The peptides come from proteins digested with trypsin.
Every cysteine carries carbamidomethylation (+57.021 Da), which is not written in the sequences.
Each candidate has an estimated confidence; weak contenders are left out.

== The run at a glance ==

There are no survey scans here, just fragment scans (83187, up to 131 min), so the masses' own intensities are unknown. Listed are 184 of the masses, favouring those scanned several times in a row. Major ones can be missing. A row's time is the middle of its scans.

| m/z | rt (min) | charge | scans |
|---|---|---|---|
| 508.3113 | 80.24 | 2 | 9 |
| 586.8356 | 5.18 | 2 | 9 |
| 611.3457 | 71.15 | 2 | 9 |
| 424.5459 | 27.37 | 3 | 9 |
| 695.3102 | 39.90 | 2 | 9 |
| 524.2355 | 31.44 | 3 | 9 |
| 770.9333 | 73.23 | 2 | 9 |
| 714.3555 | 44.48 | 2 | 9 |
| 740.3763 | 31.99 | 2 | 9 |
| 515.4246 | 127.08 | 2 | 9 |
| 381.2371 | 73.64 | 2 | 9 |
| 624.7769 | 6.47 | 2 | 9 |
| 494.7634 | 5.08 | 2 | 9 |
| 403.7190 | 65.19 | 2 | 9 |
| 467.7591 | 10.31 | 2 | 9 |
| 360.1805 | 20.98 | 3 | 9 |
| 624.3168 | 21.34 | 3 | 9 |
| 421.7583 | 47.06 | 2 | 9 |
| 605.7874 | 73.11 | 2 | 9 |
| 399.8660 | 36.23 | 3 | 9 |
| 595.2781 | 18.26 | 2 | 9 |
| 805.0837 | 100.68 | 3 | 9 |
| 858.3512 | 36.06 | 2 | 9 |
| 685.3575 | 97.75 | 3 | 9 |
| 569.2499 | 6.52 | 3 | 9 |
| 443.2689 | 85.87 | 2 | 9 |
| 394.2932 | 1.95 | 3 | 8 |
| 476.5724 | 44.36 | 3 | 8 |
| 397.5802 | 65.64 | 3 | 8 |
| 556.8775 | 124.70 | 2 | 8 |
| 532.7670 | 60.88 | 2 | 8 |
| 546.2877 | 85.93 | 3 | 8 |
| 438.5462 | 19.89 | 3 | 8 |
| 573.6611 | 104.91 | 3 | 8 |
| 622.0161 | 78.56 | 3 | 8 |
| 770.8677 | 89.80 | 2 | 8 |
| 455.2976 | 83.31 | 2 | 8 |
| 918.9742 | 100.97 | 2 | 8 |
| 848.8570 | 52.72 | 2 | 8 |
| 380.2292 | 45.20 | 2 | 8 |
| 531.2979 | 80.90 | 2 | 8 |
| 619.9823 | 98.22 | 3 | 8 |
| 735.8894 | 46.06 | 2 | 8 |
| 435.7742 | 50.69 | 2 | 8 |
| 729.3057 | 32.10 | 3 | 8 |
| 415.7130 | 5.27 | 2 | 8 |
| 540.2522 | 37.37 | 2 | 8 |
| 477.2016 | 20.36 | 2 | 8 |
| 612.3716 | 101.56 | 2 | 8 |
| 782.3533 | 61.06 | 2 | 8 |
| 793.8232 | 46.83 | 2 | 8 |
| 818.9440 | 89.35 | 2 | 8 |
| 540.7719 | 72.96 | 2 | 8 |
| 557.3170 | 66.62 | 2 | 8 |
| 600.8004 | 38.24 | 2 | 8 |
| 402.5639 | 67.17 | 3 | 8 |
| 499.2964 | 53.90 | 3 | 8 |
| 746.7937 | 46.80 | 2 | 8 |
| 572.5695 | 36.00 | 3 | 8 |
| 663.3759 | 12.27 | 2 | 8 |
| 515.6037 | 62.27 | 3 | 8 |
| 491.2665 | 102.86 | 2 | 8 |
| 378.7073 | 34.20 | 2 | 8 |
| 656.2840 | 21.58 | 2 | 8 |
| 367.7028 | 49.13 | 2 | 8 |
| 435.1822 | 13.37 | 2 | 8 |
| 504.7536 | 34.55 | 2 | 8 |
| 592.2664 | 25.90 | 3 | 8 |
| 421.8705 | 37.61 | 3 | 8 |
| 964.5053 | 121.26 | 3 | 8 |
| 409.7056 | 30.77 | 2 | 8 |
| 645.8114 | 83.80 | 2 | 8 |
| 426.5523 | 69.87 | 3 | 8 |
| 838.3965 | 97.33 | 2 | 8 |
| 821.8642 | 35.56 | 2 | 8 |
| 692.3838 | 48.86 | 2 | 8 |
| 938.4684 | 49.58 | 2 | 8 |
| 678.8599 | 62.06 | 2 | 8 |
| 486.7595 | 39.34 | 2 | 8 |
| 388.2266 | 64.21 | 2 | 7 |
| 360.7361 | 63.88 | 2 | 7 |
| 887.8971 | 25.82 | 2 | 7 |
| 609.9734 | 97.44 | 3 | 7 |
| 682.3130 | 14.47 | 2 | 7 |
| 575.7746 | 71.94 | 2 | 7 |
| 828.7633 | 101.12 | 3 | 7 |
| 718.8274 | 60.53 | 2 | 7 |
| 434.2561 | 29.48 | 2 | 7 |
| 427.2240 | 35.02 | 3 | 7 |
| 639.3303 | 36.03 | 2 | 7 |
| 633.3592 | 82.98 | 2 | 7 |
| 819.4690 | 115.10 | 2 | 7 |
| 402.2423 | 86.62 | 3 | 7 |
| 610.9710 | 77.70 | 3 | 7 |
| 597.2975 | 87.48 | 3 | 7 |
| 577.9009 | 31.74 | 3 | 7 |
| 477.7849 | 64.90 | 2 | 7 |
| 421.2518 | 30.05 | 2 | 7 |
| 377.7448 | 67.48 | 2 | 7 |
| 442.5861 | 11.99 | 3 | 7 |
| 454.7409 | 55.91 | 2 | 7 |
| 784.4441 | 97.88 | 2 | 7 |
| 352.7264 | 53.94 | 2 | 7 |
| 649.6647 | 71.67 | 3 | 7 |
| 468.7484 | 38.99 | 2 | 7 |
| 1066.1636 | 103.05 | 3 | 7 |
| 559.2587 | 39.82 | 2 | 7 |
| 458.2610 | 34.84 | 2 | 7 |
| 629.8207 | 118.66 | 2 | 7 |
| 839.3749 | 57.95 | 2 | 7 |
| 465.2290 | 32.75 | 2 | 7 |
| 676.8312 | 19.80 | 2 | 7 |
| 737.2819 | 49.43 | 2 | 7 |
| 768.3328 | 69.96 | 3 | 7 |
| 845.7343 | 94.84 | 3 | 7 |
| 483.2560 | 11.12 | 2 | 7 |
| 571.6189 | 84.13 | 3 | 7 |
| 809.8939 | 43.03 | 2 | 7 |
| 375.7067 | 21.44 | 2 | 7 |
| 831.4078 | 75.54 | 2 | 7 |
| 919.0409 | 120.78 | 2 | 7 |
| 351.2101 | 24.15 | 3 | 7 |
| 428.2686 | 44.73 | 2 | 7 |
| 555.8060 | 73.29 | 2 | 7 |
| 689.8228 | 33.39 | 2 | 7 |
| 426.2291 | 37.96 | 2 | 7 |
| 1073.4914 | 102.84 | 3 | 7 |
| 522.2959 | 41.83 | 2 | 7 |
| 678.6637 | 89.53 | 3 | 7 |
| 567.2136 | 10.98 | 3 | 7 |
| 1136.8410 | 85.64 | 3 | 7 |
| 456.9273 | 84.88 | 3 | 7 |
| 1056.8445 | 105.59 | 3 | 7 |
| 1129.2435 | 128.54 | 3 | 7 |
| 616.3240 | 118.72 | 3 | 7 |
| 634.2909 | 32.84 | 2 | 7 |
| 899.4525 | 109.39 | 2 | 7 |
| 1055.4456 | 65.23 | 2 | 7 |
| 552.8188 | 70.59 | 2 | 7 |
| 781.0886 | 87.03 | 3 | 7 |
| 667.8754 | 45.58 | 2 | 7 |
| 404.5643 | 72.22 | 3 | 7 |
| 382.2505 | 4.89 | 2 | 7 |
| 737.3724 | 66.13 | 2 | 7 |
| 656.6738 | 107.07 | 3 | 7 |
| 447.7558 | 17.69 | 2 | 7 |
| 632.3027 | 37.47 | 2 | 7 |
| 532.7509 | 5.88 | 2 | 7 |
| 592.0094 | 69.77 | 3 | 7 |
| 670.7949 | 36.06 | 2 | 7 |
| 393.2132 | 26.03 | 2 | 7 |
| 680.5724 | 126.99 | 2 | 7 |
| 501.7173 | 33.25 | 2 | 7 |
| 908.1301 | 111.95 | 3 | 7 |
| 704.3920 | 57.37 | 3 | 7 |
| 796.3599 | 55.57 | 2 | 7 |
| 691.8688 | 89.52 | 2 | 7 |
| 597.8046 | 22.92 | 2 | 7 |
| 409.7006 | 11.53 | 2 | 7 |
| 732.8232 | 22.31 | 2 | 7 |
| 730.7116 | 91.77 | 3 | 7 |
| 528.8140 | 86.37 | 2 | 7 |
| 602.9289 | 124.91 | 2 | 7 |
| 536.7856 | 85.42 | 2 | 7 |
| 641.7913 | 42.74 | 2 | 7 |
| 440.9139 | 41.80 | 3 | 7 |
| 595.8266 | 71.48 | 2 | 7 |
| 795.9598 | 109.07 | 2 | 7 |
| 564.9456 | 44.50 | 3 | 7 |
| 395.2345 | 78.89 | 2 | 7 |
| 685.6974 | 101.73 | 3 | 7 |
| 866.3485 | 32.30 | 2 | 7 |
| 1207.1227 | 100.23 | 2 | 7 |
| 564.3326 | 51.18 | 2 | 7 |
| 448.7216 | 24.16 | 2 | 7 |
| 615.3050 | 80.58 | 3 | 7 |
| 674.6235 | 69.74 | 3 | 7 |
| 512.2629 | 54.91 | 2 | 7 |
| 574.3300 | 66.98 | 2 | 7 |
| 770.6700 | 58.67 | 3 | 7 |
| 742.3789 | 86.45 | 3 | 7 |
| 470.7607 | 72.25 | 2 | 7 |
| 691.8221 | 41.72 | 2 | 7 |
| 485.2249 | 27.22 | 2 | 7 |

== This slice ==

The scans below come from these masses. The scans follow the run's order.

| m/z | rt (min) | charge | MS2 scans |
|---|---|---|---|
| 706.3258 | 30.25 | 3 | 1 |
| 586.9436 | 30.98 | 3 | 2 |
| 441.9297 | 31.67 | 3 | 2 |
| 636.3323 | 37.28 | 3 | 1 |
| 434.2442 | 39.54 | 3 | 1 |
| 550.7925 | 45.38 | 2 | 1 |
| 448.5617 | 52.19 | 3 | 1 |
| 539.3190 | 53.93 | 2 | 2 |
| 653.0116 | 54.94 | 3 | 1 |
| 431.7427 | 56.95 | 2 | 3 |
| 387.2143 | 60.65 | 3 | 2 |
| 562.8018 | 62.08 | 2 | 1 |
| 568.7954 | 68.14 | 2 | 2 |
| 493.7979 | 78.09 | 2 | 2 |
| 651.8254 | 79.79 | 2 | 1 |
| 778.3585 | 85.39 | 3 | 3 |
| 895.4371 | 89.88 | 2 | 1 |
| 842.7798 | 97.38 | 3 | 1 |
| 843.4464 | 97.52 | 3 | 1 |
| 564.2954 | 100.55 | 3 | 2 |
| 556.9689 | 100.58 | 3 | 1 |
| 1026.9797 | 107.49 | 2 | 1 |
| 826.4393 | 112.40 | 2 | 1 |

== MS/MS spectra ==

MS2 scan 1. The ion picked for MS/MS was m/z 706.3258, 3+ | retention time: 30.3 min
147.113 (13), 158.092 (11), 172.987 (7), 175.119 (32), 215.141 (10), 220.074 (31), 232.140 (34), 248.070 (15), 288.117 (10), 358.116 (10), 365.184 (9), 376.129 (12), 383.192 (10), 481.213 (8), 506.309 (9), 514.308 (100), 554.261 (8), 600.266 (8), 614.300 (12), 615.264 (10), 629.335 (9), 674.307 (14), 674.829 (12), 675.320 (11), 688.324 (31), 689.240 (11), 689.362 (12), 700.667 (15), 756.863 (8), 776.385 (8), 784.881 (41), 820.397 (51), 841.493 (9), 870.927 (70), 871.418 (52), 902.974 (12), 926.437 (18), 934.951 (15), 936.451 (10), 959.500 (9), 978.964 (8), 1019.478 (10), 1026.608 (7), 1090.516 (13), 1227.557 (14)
Peptide call: CSQTAGNVAHAENFDPNKR isolated at M+1
Confidence: 99%
Alternative assignments: none close
Marked peaks: 514.308: y4, 870.927: y16(2+), 820.397: y15(2+), 784.881: y14(2+), 175.119: y1, 220.074: a2, 926.437: y17-NH3(2+), 934.951: y17(2+), 248.070: b2, 1090.516: y9, 376.129: b3, 614.300: y10(2+), 158.092: y1-NH3, 358.116: b3-H2O, 1019.478: y8, 629.335: y5

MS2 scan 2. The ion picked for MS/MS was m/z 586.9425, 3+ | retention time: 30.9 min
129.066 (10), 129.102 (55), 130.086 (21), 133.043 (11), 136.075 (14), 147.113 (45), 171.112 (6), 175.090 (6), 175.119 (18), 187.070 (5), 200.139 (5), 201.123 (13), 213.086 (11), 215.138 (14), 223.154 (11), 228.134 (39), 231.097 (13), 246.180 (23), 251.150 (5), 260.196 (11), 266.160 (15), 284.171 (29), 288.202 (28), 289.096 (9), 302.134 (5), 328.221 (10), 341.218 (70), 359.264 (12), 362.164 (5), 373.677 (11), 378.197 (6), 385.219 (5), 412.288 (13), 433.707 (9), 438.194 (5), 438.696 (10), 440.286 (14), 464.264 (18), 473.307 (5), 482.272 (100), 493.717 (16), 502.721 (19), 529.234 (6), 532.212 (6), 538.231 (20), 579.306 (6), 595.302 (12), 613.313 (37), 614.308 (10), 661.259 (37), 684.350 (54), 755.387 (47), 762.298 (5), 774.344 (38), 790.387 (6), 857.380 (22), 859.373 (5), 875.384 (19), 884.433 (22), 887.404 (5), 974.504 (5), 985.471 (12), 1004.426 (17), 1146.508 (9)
Peptide call: AGCDKEITEAAMPTHK
Confidence: 99%
Alternative assignments: none close
Marked peaks: 482.272: y4, 129.102: y1-H2O, 684.350: y6, 755.387: y7, 147.113: y1, 774.344: b7, 661.259: b6, 613.313: y5, 284.171: y2, 857.380: b8-H2O, 884.433: y8, 130.086: y1-NH3, 502.721: b9(2+), 875.384: b8, 464.264: y4-H2O, 1004.426: b9, 493.717: b9-H2O(2+), 266.160: y2-H2O, 215.138: internal IT, 231.097: internal TE, 595.302: y5-H2O, 985.471: y9, 213.086: internal TE-H2O, 133.043: immonium C(cam), 614.308: y11(2+), 129.066: b2, 433.707: y8-H2O(2+), 289.096: b3, 1146.508: b11, 378.197: y7(2+), 532.212: b5, 529.234: b10-H2O(2+), 385.219: y3, 302.134: internal TEA, 438.194: b8(2+)

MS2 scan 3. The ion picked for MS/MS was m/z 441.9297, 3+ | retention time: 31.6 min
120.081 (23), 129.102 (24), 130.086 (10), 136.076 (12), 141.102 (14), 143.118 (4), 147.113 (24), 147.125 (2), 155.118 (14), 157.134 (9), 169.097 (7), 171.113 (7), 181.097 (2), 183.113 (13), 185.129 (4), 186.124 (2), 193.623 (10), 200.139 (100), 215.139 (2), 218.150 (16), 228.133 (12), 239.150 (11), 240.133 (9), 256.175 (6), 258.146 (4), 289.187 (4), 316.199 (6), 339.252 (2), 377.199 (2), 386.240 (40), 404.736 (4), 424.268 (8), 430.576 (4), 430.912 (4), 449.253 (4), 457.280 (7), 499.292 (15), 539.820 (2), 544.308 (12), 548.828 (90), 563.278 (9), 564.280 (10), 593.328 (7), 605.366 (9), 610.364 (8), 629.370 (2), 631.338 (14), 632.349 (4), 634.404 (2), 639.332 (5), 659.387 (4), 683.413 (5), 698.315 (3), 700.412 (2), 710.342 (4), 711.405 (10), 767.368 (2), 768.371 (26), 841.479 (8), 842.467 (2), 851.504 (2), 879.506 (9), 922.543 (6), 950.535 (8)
Peptide call: NIVRPISSAPAAK
Confidence: 99%
Alternative assignments: none close
Marked peaks: 200.139: a2, 548.828: y11(2+), 386.240: y4, 129.102: y1-H2O, 147.113: y1, 218.150: y2, 499.292: y10(2+), 631.338: y7, 141.102: internal AP-CO, 228.133: b2, 544.308: y6, 193.623: y4(2+), 130.086: y1-NH3, 240.133: internal APA, 605.366: y12(2+), 841.479: y9, 457.280: y5, 169.097: internal AP, 256.175: internal VR, 289.187: y3, 539.820: y11-H2O(2+)

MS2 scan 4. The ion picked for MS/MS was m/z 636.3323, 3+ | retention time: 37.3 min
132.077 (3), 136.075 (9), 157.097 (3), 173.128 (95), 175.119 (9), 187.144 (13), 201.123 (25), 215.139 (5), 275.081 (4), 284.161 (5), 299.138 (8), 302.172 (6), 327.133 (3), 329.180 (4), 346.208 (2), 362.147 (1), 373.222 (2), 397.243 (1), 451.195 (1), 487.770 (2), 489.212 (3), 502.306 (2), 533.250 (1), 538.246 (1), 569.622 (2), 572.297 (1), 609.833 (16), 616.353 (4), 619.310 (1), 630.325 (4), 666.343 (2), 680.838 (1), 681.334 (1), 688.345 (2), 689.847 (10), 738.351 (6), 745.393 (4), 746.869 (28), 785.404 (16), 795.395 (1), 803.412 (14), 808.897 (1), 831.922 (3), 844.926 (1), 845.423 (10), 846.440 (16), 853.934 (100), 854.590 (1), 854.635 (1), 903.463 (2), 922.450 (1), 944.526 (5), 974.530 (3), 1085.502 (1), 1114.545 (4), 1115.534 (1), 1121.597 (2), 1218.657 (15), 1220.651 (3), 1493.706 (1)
Peptide call: TVTINCPFKTENAQKR
Confidence: 99%
Alternative assignments: none close
Marked peaks: 853.934: y14(2+), 173.128: a2, 746.869: y12(2+), 201.123: b2, 846.440: y7, 609.833: y10(2+), 1218.657: y10, 803.412: y13(2+), 187.144: internal TI-CO, 689.847: y11(2+), 845.423: y14-NH3(2+), 175.119: y1, 302.172: b3, 738.351: y12-NH3(2+), 284.161: b3-H2O, 215.139: internal TI, 616.353: y5, 329.180: internal TIN, 745.393: y6, 275.081: internal NC, 630.325: prec-H2O(3+), 974.530: y8, 489.212: internal TINC, 569.622: y14(3+), 487.770: y8(2+), 903.463: y15(2+), 373.222: internal PFK, 502.306: y4, 1121.597: y9, 844.926: y14-H2O(2+), 681.334: y11-NH3(2+), 680.838: y11-H2O(2+), 397.243: b4-H2O, 533.250: internal CPFK

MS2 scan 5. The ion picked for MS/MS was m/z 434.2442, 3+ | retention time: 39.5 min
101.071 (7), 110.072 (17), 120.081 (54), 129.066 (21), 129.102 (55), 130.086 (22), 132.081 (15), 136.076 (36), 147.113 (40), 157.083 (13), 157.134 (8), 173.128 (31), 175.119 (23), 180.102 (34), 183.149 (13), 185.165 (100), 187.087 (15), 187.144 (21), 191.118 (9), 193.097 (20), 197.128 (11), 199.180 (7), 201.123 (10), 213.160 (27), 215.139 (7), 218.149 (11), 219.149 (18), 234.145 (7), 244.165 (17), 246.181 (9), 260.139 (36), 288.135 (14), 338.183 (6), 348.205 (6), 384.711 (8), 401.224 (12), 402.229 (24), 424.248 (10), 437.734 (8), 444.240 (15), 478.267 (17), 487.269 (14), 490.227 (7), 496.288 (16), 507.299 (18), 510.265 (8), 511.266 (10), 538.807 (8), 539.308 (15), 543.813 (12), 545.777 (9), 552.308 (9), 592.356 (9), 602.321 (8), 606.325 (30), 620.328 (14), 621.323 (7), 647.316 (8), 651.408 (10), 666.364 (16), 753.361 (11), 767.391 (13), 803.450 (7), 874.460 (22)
Peptide call: TWPLHSPHVVK
Confidence: 75%
Alternative assignments: TWPIHSPHVVK (prob. 20%)
Marked peaks (best match): 129.102: y1-H2O, 147.113: y1, 260.139: a2, 173.128: y3(2+), 402.229: y7(2+), 130.086: y1-NH3, 507.299: y9(2+), 110.072: immonium H, 288.135: b2, 246.181: y2, 803.450: y7

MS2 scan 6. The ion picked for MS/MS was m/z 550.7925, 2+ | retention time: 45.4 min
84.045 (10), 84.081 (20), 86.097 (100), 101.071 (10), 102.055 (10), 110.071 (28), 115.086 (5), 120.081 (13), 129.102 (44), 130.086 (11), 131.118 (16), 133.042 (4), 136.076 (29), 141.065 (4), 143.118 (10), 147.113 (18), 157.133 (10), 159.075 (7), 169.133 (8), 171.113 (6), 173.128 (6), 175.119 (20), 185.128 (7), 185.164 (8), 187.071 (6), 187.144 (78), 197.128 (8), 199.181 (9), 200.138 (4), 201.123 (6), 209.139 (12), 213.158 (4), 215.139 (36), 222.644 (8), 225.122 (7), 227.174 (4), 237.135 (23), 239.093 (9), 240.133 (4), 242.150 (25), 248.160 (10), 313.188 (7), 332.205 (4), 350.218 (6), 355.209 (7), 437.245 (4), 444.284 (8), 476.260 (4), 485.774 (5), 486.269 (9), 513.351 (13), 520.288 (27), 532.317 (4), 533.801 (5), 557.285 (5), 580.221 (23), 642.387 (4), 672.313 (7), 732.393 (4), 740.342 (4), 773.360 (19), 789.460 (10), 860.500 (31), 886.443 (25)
Peptide call: TIITDMAHAK
Confidence: 99%
Alternative assignments: none close
Marked peaks: 86.097: immonium L/I, 187.144: a2, 129.102: y1-H2O, 215.139: b2, 110.071: immonium H, 886.443: y8, 84.081: immonium K-NH3, 773.360: y7, 147.113: y1, 130.086: y1-NH3, 197.128: b2-H2O, 672.313: y6, 355.209: y3, 201.123: y2-NH3, 557.285: y5, 200.138: y2-H2O

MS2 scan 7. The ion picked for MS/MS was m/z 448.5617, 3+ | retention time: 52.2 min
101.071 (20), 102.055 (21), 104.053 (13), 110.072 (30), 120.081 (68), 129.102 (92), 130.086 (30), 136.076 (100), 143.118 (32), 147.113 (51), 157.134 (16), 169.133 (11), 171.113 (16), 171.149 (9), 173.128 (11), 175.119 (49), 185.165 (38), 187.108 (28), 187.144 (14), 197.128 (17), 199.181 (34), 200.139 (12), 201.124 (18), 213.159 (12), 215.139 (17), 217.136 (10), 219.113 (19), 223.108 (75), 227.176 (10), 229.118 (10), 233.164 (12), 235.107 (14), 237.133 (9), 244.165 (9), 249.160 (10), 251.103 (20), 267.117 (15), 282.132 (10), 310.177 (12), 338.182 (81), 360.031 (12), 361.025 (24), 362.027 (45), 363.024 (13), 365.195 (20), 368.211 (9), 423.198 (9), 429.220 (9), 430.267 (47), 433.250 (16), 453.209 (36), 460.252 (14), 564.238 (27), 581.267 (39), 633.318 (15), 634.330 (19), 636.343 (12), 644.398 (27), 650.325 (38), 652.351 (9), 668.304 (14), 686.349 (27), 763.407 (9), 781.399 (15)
Peptide call: NIHVEGLQDYR
Confidence: 99%
Alternative assignments: none close
Marked peaks: 136.076: immonium Y, 338.182: y2, 175.119: y1, 581.267: y4, 650.325: b6, 453.209: y3, 110.072: immonium H, 564.238: y4-NH3, 102.055: immonium E, 365.195: b3, 101.071: immonium Q, 200.139: a2, 282.132: y4-H2O(2+), 763.407: b7, 423.198: internal HVEG

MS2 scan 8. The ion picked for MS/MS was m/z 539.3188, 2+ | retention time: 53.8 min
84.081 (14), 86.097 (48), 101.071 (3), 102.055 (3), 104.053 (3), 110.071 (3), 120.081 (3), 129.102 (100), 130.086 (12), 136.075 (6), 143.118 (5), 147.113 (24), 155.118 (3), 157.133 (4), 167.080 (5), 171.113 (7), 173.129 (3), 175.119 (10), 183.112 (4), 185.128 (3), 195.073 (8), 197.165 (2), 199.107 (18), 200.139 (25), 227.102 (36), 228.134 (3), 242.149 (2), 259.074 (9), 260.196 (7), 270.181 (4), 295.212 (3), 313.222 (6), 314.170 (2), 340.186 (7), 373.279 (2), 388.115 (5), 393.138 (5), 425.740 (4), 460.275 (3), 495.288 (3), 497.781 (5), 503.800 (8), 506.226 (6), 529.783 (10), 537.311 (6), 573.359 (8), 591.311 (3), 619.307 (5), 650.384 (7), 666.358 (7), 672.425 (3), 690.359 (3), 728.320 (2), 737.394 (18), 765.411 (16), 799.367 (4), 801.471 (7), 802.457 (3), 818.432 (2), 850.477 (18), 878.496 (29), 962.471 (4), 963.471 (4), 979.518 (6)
Peptide call: AKIDYNLLK
Confidence: 99%
Alternative assignments: none close
Marked peaks: 129.102: y1-H2O, 86.097: immonium L/I, 878.496: y7, 200.139: b2, 147.113: y1, 765.411: y6, 84.081: immonium K-NH3, 130.086: y1-NH3, 503.800: y8(2+), 650.384: y5, 260.196: y2, 506.226: internal IDYN, 136.075: immonium Y, 313.222: b3, 393.138: internal DYN, 183.112: b2-NH3, 591.311: b5, 295.212: b3-H2O, 495.288: y8-NH3(2+), 818.432: b7, 373.279: y3

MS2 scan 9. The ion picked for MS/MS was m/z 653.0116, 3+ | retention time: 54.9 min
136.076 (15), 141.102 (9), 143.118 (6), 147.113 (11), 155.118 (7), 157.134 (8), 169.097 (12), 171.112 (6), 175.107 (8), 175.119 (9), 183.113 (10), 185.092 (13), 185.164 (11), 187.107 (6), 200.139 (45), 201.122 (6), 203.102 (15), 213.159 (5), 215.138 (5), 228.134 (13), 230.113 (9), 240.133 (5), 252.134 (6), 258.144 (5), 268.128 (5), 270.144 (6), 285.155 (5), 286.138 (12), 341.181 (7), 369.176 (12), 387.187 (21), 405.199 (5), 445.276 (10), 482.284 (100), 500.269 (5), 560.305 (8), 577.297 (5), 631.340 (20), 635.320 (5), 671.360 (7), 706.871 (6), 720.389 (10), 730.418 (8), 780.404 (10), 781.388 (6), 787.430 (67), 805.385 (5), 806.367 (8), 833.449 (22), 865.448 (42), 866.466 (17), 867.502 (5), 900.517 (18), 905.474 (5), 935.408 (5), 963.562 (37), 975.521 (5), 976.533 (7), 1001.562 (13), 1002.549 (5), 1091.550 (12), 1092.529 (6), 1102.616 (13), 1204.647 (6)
Peptide call: NIGIM[Oxidation]AHIDAGKTTLTER
Confidence: 99%
Alternative assignments: none close
Marked peaks: 200.139: a2, 865.448: y16(2+), 833.449: y16-CH4SO(2+), 866.466: b8, 228.134: b2, 1091.550: y10, 780.404: y14(2+), 720.389: y6, 175.119: y1, 976.533: y9, 671.360: y12(2+), 1092.529: b11-NH3, 1204.647: y11, 706.871: y13(2+), 577.297: y16(3+), 285.155: b3, 268.128: b3-NH3

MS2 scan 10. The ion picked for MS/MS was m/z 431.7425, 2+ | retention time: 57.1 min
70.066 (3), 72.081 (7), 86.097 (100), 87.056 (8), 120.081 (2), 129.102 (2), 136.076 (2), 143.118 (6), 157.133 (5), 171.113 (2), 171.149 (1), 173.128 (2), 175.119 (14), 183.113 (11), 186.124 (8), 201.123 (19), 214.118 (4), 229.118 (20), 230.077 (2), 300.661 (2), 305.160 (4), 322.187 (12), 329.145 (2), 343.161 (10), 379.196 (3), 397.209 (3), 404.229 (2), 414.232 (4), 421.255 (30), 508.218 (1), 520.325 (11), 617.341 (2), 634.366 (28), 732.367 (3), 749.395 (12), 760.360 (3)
Peptide call: LDNVVFR
Confidence: 99%
Alternative assignments: none close
Marked peaks: 86.097: immonium L/I, 421.255: y3, 634.366: y5, 229.118: b2, 201.123: a2, 175.119: y1, 749.395: y6, 322.187: y2, 520.325: y4, 343.161: b3, 186.124: internal NV-CO, 87.056: immonium N, 72.081: immonium V, 305.160: y2-NH3, 214.118: internal NV, 732.367: y6-NH3, 617.341: y5-NH3, 404.229: y3-NH3, 230.077: internal DN, 329.145: internal DNV, 120.081: immonium F

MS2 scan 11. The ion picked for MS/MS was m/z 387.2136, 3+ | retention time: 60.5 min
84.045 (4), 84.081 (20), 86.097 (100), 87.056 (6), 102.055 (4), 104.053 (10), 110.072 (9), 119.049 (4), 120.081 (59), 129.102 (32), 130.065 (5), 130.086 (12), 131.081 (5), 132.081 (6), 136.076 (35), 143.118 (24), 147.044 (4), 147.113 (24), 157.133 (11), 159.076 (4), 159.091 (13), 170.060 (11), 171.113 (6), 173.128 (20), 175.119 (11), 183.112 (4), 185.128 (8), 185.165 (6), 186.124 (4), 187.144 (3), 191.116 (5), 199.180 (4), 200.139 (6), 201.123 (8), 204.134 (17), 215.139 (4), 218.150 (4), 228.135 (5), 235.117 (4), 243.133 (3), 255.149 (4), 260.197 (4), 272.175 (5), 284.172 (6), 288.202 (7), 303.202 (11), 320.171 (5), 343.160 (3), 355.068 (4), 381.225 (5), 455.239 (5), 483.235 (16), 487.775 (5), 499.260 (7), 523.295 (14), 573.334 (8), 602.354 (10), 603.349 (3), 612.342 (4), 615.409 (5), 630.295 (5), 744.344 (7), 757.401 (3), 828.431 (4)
Peptide call: RYYFNIVGK
Confidence: 99%
Alternative assignments: none close
Marked peaks: 86.097: immonium L/I, 120.081: immonium F, 136.076: immonium Y, 129.102: y1-H2O, 147.113: y1, 84.081: immonium K-NH3, 204.134: y2, 483.235: b3, 130.086: y1-NH3, 303.202: y3, 744.344: b5, 87.056: immonium N, 200.139: internal NI-CO, 455.239: a3, 320.171: b2, 228.135: internal NI, 186.124: y2-H2O

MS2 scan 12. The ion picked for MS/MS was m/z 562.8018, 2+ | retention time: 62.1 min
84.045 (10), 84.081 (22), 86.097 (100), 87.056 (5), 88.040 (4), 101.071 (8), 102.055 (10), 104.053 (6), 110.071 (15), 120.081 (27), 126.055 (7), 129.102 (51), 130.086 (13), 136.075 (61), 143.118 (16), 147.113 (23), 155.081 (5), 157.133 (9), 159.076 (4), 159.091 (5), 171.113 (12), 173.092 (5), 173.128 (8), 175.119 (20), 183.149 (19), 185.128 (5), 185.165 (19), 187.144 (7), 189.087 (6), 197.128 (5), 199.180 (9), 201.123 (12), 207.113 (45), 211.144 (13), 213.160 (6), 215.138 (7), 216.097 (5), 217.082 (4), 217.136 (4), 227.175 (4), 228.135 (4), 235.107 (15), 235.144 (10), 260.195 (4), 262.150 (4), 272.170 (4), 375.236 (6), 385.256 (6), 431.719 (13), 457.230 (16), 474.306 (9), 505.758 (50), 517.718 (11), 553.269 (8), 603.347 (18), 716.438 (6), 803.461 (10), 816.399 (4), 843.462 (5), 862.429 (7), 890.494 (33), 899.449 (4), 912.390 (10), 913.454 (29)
Peptide call: AYSSLEVISR
Confidence: 99%
Alternative assignments: none close
Marked peaks: 86.097: immonium L/I, 136.075: immonium Y, 207.113: a2, 890.494: y8, 175.119: y1, 603.347: y5, 235.107: b2, 803.461: y7, 102.055: immonium E, 84.045: immonium E-H2O, 474.306: y4, 375.236: y3, 716.438: y6, 262.150: y2

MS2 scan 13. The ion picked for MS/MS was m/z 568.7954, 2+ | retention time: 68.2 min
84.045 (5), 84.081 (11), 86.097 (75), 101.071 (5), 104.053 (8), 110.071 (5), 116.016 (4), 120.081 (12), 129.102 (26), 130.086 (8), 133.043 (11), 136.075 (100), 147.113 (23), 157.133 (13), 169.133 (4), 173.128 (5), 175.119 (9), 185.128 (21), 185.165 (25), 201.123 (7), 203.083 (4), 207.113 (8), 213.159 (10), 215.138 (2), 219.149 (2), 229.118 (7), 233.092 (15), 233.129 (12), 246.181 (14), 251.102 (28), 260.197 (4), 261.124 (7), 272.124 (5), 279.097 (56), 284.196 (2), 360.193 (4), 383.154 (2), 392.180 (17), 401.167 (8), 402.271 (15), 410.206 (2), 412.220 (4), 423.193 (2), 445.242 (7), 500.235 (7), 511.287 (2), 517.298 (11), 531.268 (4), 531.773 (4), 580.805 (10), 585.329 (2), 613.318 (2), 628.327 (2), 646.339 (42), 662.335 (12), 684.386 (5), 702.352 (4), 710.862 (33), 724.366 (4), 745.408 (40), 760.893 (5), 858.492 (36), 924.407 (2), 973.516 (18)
Peptide call: YDLVEDGVVK
Confidence: 99%
Alternative assignments: none close
Marked peaks: 136.075: immonium Y, 86.097: immonium L/I, 279.097: b2, 646.339: y6, 745.408: y7, 858.492: y8, 251.102: a2, 129.102: y1-H2O, 185.165: internal LV-CO, 147.113: y1, 973.516: y9, 392.180: b3, 402.271: y4, 246.181: y2, 84.081: immonium K-NH3, 517.298: y5, 213.159: internal LV, 130.086: y1-NH3, 401.167: internal VEDG, 201.123: internal DL-CO, 229.118: internal DL, 272.124: internal DGV, 84.045: immonium E-H2O, 628.327: y6-H2O

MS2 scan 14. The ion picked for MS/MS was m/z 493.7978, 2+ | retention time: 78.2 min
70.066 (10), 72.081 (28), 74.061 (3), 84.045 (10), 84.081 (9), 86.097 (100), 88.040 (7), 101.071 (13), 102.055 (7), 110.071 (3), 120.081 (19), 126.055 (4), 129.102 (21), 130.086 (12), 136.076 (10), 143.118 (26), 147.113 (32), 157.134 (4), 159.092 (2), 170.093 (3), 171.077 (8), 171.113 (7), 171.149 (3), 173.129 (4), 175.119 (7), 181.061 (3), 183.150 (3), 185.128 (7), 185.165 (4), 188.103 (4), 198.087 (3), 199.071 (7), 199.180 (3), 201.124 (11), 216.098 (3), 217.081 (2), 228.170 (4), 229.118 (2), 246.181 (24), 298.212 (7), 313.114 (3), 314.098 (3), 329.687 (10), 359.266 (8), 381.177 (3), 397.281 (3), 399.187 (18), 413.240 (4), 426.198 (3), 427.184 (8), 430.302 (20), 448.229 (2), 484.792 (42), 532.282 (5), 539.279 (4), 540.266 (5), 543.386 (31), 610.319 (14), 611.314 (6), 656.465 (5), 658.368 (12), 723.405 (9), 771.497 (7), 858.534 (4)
Peptide call: TGGDLVAIIK
Confidence: 75%
Alternative assignments: none close
Marked peaks: 86.097: immonium L/I, 484.792: prec-H2O(2+), 147.113: y1, 543.386: y5, 72.081: immonium V, 143.118: internal VA-CO, 129.102: y1-H2O, 130.086: y1-NH3, 201.124: internal DL-CO, 84.081: immonium K-NH3, 171.113: internal VA, 771.497: y7, 185.128: internal AI, 298.212: internal AII, 88.040: immonium D, 656.465: y6, 188.103: a3, 157.134: internal AI-CO, 198.087: b3-H2O, 313.114: b4-H2O, 216.098: b3, 426.198: b5-H2O, 74.061: a1, 397.281: internal LVAI, 229.118: internal DL

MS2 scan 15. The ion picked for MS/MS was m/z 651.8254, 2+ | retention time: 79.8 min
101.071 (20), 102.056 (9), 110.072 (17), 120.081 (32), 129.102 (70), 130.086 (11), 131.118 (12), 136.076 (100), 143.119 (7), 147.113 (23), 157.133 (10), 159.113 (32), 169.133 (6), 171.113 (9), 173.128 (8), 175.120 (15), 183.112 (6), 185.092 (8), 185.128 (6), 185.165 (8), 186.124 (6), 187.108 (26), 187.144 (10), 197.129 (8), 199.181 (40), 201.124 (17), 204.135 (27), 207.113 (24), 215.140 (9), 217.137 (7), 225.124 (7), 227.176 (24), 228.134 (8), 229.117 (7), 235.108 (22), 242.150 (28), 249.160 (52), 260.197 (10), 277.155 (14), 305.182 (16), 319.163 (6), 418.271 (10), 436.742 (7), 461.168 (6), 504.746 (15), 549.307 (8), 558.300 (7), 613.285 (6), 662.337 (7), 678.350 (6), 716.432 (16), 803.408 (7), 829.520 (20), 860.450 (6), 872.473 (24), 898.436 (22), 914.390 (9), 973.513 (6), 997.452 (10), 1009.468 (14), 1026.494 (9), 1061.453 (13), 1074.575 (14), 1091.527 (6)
Peptide call: YLQGYEMLTGK
Confidence: 99%
Alternative assignments: none close
Marked peaks: 136.076: immonium Y, 129.102: y1-H2O, 249.160: a2, 204.135: y2, 187.108: y2-NH3, 147.113: y1, 898.436: y8, 101.071: immonium Q, 305.182: y3, 504.746: y9-H2O(2+), 1009.468: y9-NH3, 277.155: b2, 130.086: y1-NH3, 418.271: y4, 102.056: immonium E, 1026.494: y9, 549.307: y5, 678.350: y6, 186.124: y2-H2O

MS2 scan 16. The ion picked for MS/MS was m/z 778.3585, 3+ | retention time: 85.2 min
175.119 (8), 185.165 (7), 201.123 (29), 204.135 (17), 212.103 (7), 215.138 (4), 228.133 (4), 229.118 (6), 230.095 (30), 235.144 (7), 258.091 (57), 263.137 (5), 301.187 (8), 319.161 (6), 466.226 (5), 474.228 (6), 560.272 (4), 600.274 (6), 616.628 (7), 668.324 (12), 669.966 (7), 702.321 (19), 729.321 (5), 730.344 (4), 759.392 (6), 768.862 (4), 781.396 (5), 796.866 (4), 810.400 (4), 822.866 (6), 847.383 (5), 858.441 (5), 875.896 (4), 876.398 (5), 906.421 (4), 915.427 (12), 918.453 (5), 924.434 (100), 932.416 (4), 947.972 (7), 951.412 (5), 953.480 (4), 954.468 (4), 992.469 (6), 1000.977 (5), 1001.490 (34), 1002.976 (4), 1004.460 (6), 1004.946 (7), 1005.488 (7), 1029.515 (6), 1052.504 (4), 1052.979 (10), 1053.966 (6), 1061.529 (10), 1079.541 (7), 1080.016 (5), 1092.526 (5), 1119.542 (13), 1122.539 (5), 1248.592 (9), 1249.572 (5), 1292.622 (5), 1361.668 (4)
Peptide call: DLPCPGTCALEGGSHITTFDGK
Confidence: 99%
Alternative assignments: none close
Marked peaks: 924.434: y18(2+), 258.091: internal PC, 230.095: internal PC-CO, 201.123: a2, 702.321: y20(3+), 204.135: y2, 1119.542: y11, 668.324: y6, 915.427: y18-H2O(2+), 1052.979: y20(2+), 1248.592: y12, 669.966: y19(3+), 1005.488: y9, 1004.460: y19(2+), 229.118: b2, 319.161: y3, 876.398: y17(2+)+i, 918.453: y8, 847.383: y16(2+), 781.396: y7, 466.226: y4, 560.272: y11(2+), 875.896: y17(2+), 796.866: y15(2+), 215.138: internal IT, 1361.668: y13

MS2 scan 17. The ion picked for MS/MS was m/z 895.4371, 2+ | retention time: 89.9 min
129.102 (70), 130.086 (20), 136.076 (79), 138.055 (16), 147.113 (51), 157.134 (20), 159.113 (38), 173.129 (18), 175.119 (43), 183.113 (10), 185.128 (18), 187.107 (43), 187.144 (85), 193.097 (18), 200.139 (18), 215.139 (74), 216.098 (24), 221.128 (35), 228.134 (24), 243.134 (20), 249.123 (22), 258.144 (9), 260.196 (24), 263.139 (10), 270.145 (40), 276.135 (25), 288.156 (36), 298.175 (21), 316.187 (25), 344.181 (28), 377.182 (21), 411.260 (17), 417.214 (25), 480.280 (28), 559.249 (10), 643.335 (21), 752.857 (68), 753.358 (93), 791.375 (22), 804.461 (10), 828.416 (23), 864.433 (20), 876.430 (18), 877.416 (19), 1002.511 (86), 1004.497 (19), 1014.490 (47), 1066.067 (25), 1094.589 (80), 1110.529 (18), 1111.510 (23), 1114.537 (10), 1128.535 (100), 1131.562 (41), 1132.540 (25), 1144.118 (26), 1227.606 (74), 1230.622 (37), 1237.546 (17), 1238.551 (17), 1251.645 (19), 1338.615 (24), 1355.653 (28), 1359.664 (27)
Peptide call: SVTFQVNGENAYGYLK
Confidence: 90%
Alternative assignments: none close
Marked peaks: 1128.535: y10, 136.076: immonium Y, 1227.606: y11, 129.102: y1-H2O, 147.113: y1, 1014.490: y9, 187.107: b2, 270.145: b3-H2O, 159.113: a2, 288.156: b3, 480.280: y4, 1355.653: y12, 417.214: b4-H2O, 260.196: y2, 1338.615: y12-NH3, 1111.510: y10-NH3, 828.416: y7, 377.182: internal TFQ, 643.335: y5, 130.086: y1-NH3, 1110.529: y10-H2O
Probably mixed in: TITLEVEPSDTIENVK/2 at m/z 894.47, with 215.139: b2, 316.187: b3, 1002.511: y9, 1230.622: y11, 1359.664: y12

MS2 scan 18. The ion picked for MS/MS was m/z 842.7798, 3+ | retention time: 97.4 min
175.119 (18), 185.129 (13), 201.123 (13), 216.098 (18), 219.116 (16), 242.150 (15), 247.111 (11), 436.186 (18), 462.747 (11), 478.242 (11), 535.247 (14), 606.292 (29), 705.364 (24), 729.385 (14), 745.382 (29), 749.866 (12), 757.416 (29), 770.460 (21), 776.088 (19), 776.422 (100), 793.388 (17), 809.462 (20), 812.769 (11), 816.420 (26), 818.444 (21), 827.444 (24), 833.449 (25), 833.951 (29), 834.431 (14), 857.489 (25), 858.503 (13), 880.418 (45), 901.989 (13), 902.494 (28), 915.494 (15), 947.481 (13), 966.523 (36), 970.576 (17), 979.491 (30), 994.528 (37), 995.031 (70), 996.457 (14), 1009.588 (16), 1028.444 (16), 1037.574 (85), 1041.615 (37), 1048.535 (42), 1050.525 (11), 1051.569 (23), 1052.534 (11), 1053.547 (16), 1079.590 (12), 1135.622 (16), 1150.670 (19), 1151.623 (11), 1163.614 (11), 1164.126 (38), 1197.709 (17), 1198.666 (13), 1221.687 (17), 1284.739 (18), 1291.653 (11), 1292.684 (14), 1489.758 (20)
Peptide call: LDGSAQRVPIPTGSVTELVAVCEK
Confidence: 99%
Alternative assignments: none close
Marked peaks: 1037.574: b10, 1048.535: y9, 606.292: y5, 745.382: y14(2+), 827.444: b8, 705.364: y6, 818.444: y7, 1489.758: y14, 216.098: internal GSA, 436.186: y3, 1292.684: b13, 947.481: y8, 201.123: a2, 1291.653: y12, 462.747: b9(2+)
Probably mixed in: AISQSGVALSPWVIQK/2 at m/z 842.48, with 185.129: b2, 770.460: y6, 857.489: y7, 970.576: y8, 1041.615: y9, 1284.739: y12

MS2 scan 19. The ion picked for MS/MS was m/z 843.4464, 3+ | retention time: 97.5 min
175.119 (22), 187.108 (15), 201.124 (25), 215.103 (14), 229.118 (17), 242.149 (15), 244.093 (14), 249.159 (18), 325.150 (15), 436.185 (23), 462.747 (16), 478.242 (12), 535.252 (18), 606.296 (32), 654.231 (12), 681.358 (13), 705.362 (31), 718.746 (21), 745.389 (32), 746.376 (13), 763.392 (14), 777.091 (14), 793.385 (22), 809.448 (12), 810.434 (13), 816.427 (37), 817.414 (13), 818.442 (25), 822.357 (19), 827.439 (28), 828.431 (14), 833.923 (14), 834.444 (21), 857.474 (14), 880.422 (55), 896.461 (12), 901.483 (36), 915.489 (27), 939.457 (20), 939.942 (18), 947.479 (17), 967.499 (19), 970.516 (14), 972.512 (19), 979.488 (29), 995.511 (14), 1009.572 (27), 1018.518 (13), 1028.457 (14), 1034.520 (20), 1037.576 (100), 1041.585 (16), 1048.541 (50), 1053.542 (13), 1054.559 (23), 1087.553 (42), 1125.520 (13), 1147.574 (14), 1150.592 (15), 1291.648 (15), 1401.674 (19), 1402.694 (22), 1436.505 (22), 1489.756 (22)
Peptide call: LDGSAQRVPIPTGSVTELVAVCEK isolated at M+2
Confidence: 99%
Alternative assignments: none close
Marked peaks: 1037.576: b10, 1048.541: y9, 745.389: y14(2+), 606.296: y5, 705.362: y6, 827.439: b8, 1009.572: a10, 201.124: a2, 818.442: y7, 436.185: y3, 1489.756: y14, 535.252: y4, 947.479: y8, 229.118: b2, 462.747: b9(2+), 1291.648: y12, 681.358: b14-H2O(2+)

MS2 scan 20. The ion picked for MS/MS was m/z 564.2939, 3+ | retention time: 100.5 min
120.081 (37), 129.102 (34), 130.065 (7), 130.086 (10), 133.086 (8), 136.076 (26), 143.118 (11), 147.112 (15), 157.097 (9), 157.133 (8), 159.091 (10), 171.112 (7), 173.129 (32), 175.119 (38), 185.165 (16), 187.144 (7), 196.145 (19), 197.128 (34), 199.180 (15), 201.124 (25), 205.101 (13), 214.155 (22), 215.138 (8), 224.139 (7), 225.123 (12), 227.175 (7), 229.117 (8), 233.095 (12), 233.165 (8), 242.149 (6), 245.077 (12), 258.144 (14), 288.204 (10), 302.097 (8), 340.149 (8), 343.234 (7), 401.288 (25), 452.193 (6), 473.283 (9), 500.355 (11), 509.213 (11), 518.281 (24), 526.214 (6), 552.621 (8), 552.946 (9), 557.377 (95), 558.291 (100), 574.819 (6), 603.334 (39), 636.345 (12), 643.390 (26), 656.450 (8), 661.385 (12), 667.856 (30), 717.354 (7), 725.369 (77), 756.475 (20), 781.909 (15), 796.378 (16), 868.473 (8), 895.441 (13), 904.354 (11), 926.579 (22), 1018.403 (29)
Peptide call: QLDEGIAGDNVGVLLR with a sodium ion in place of a proton (+21.982 Da) (unlocalised)
Confidence: 90%
Alternative assignments: none close
Marked peaks: 558.291: prec-H2O(3+), 557.377: y5, 725.369: y14(2+), 603.334: y12(2+), 175.119: y1, 129.102: internal VG-CO, 667.856: y13(2+), 1018.403: b10-NH3, 201.124: internal LD-CO, 401.288: y3, 518.281: y10(2+), 214.155: a2, 781.909: y15(2+), 199.180: internal LL-CO, 225.123: b2-NH3, 245.077: internal DE, 143.118: internal GI-CO, 500.355: y4, 288.204: y2, 157.097: internal VG, 229.117: internal LD, 656.450: y6, 340.149: b3-NH3, 302.097: internal DEG, 171.112: internal GI, 224.139: b2-H2O, 227.175: internal LL, 242.149: b2, 574.819: y11(2+), 526.214: b5-NH3

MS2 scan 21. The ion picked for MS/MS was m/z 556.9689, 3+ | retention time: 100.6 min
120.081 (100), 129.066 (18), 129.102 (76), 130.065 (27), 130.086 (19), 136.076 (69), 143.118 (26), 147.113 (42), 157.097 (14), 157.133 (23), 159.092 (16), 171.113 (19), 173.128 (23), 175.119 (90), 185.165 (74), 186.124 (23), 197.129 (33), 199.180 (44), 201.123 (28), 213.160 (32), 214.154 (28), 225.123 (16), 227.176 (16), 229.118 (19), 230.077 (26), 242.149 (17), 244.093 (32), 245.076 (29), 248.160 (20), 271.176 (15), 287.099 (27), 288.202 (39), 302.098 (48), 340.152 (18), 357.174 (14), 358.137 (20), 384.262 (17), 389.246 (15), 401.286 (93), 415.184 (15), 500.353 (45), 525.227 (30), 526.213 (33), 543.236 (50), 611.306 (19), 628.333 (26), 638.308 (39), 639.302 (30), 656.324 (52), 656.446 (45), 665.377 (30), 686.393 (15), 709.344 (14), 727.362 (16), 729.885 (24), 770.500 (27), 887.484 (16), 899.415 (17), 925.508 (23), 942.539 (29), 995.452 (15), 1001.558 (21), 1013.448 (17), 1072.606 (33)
Relative to scan 20, the neutral mass is about 21.98 Da lighter. The peaks in common include scan 20's b2, y1, y2, y3, y4 and y6.
Peptide call: QLDEGIAGDNVGVLLR
Confidence: 99%
Alternative assignments: none close
Marked peaks: 401.286: y3, 175.119: y1, 129.102: internal VG-CO, 185.165: internal VL-CO, 656.324: b6, 543.236: b5, 302.098: internal DEG, 656.446: y6, 500.353: y4, 199.180: internal LL-CO, 288.202: y2, 638.308: b6-H2O, 526.213: b5-NH3, 244.093: internal AGD, 213.160: internal VL, 639.302: b6-NH3, 525.227: b5-H2O, 942.539: y9, 245.076: internal DE, 201.123: internal LD-CO, 214.154: a2, 287.099: internal GDN, 770.500: y7, 143.118: internal GI-CO, 230.077: internal DN, 628.333: a6, 925.508: y9-NH3, 358.137: internal AGDN, 171.113: internal GI, 229.118: internal LD, 340.152: b3-NH3, 129.066: internal AG, 899.415: b9, 242.149: b2, 1013.448: b10, 384.262: y3-NH3, 225.123: b2-NH3, 727.362: b7, 227.176: internal LL, 271.176: y2-NH3, 995.452: b10-H2O, 415.184: internal LDEG, 357.174: b3, 157.097: internal VG, 709.344: b7-H2O

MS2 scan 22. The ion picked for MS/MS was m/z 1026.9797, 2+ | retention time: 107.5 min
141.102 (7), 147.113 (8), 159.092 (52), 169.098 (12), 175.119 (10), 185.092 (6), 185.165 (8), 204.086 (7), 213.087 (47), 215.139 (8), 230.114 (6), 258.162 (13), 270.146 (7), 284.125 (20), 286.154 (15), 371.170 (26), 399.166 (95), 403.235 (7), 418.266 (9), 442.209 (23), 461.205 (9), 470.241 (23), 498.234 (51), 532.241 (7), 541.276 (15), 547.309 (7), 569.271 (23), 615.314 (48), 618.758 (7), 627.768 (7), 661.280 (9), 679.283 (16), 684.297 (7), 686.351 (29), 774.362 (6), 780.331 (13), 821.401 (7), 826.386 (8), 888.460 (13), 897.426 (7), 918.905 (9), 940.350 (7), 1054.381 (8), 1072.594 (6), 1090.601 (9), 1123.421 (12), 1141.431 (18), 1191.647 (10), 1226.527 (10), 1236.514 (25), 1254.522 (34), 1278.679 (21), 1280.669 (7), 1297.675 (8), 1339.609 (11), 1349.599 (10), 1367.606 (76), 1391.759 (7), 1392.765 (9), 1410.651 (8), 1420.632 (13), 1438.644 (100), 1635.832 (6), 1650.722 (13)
Peptide call: SGSFYHTCGGSLIAPDWVV
Confidence: 99%
Alternative assignments: none close
Marked peaks: 1438.644: b14, 399.166: internal PDW, 1367.606: b13, 159.092: immonium W, 498.234: internal PDWV, 615.314: y5, 213.087: internal PD, 1254.522: b12, 686.351: y6, 1236.514: b12-H2O, 284.125: internal APD, 1141.431: b11, 679.283: b6, 286.154: internal WV, 780.331: b7, 258.162: internal WV-CO, 1420.632: b14-H2O, 1650.722: b16, 1123.421: b11-H2O, 169.098: internal AP, 1339.609: a13, 1226.527: a12, 1349.599: b13-H2O, 918.905: b17(2+), 1410.651: a14, 141.102: internal AP-CO, 627.768: b12(2+), 618.758: b12-H2O(2+), 403.235: y3, 185.092: internal PD-CO

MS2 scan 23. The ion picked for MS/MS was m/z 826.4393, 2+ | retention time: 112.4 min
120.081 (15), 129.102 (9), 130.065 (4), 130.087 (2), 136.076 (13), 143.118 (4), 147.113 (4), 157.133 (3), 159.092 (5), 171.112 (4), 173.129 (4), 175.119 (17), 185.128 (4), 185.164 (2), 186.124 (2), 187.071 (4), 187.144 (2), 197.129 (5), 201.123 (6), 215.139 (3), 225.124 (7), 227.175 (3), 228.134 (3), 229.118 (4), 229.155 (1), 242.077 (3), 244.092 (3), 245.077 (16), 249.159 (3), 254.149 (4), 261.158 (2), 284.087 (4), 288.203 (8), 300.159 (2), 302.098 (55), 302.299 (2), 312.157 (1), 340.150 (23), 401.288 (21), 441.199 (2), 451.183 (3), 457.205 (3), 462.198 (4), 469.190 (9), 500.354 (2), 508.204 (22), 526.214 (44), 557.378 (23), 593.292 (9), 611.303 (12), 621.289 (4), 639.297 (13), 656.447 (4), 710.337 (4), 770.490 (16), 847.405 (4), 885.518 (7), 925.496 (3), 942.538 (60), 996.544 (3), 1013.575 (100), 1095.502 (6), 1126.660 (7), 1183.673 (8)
Compared with scan 21, this peptide measures about 17.02 Da lighter. Shared peaks include scan 21's y1, y2, y3, y4, y6, y7 and y9. Shifted by that mass: scan 21's b2 to 225.124, b3 to 340.150, b5 to 526.214, b6 to 639.297, b7 to 710.337.
Peptide call: [Gln->pyro-Glu]-QLDEGIAGDNVGVLLR
Confidence: 99%
Alternative assignments: none close
Marked peaks: 1013.575: y10, 942.538: y9, 302.098: internal DEG, 526.214: b5, 340.150: b3, 557.378: y5, 508.204: b5-H2O, 401.288: y3, 175.119: y1, 245.077: internal DE, 770.490: y7, 639.297: b6, 611.303: a6, 469.190: b4, 1183.673: y12, 288.203: y2, 225.124: b2, 885.518: y8, 1126.660: y11, 1095.502: b11, 201.123: internal LD-CO, 197.129: a2, 710.337: b7, 143.118: internal GI-CO, 229.118: internal LD, 171.112: internal GI, 621.289: b6-H2O, 187.071: internal EG, 284.087: internal DEG-H2O, 185.128: internal IA, 656.447: y6, 996.544: y10-NH3, 227.175: internal LL, 451.183: b4-H2O, 244.092: internal AGD, 157.133: internal IA-CO, 441.199: a4, 500.354: y4, 312.157: a3

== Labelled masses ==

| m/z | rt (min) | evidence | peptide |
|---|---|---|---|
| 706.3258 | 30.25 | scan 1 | CSQTAGNVAHAENFDPNKR isolated at M+1 |
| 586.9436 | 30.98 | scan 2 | AGCDKEITEAAMPTHK |
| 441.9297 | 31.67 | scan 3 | NIVRPISSAPAAK |
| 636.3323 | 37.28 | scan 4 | TVTINCPFKTENAQKR |
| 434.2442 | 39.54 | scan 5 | TWPLHSPHVVK (I or L uncertain) |
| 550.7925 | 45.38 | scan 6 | TIITDMAHAK |
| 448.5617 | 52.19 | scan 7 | NIHVEGLQDYR |
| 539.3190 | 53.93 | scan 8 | AKIDYNLLK |
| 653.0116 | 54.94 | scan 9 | NIGIM[Oxidation]AHIDAGKTTLTER |
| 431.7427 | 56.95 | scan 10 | LDNVVFR |
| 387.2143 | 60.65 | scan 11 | RYYFNIVGK |
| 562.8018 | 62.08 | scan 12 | AYSSLEVISR |
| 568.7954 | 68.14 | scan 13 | YDLVEDGVVK |
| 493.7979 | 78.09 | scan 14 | TGGDLVAIIK (uncertain) |
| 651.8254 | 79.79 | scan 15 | YLQGYEMLTGK |
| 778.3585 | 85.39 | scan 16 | DLPCPGTCALEGGSHITTFDGK |
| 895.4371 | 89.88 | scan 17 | SVTFQVNGENAYGYLK |
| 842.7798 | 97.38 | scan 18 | LDGSAQRVPIPTGSVTELVAVCEK |
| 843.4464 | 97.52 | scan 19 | LDGSAQRVPIPTGSVTELVAVCEK isolated at M+2 |
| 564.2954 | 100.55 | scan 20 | QLDEGIAGDNVGVLLR plus a sodium ion in place of a proton (+21.982 Da), site not determined |
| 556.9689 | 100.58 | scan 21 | QLDEGIAGDNVGVLLR |
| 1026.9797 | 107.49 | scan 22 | SGSFYHTCGGSLIAPDWVV |
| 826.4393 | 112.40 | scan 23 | [Gln->pyro-Glu]-QLDEGIAGDNVGVLLR |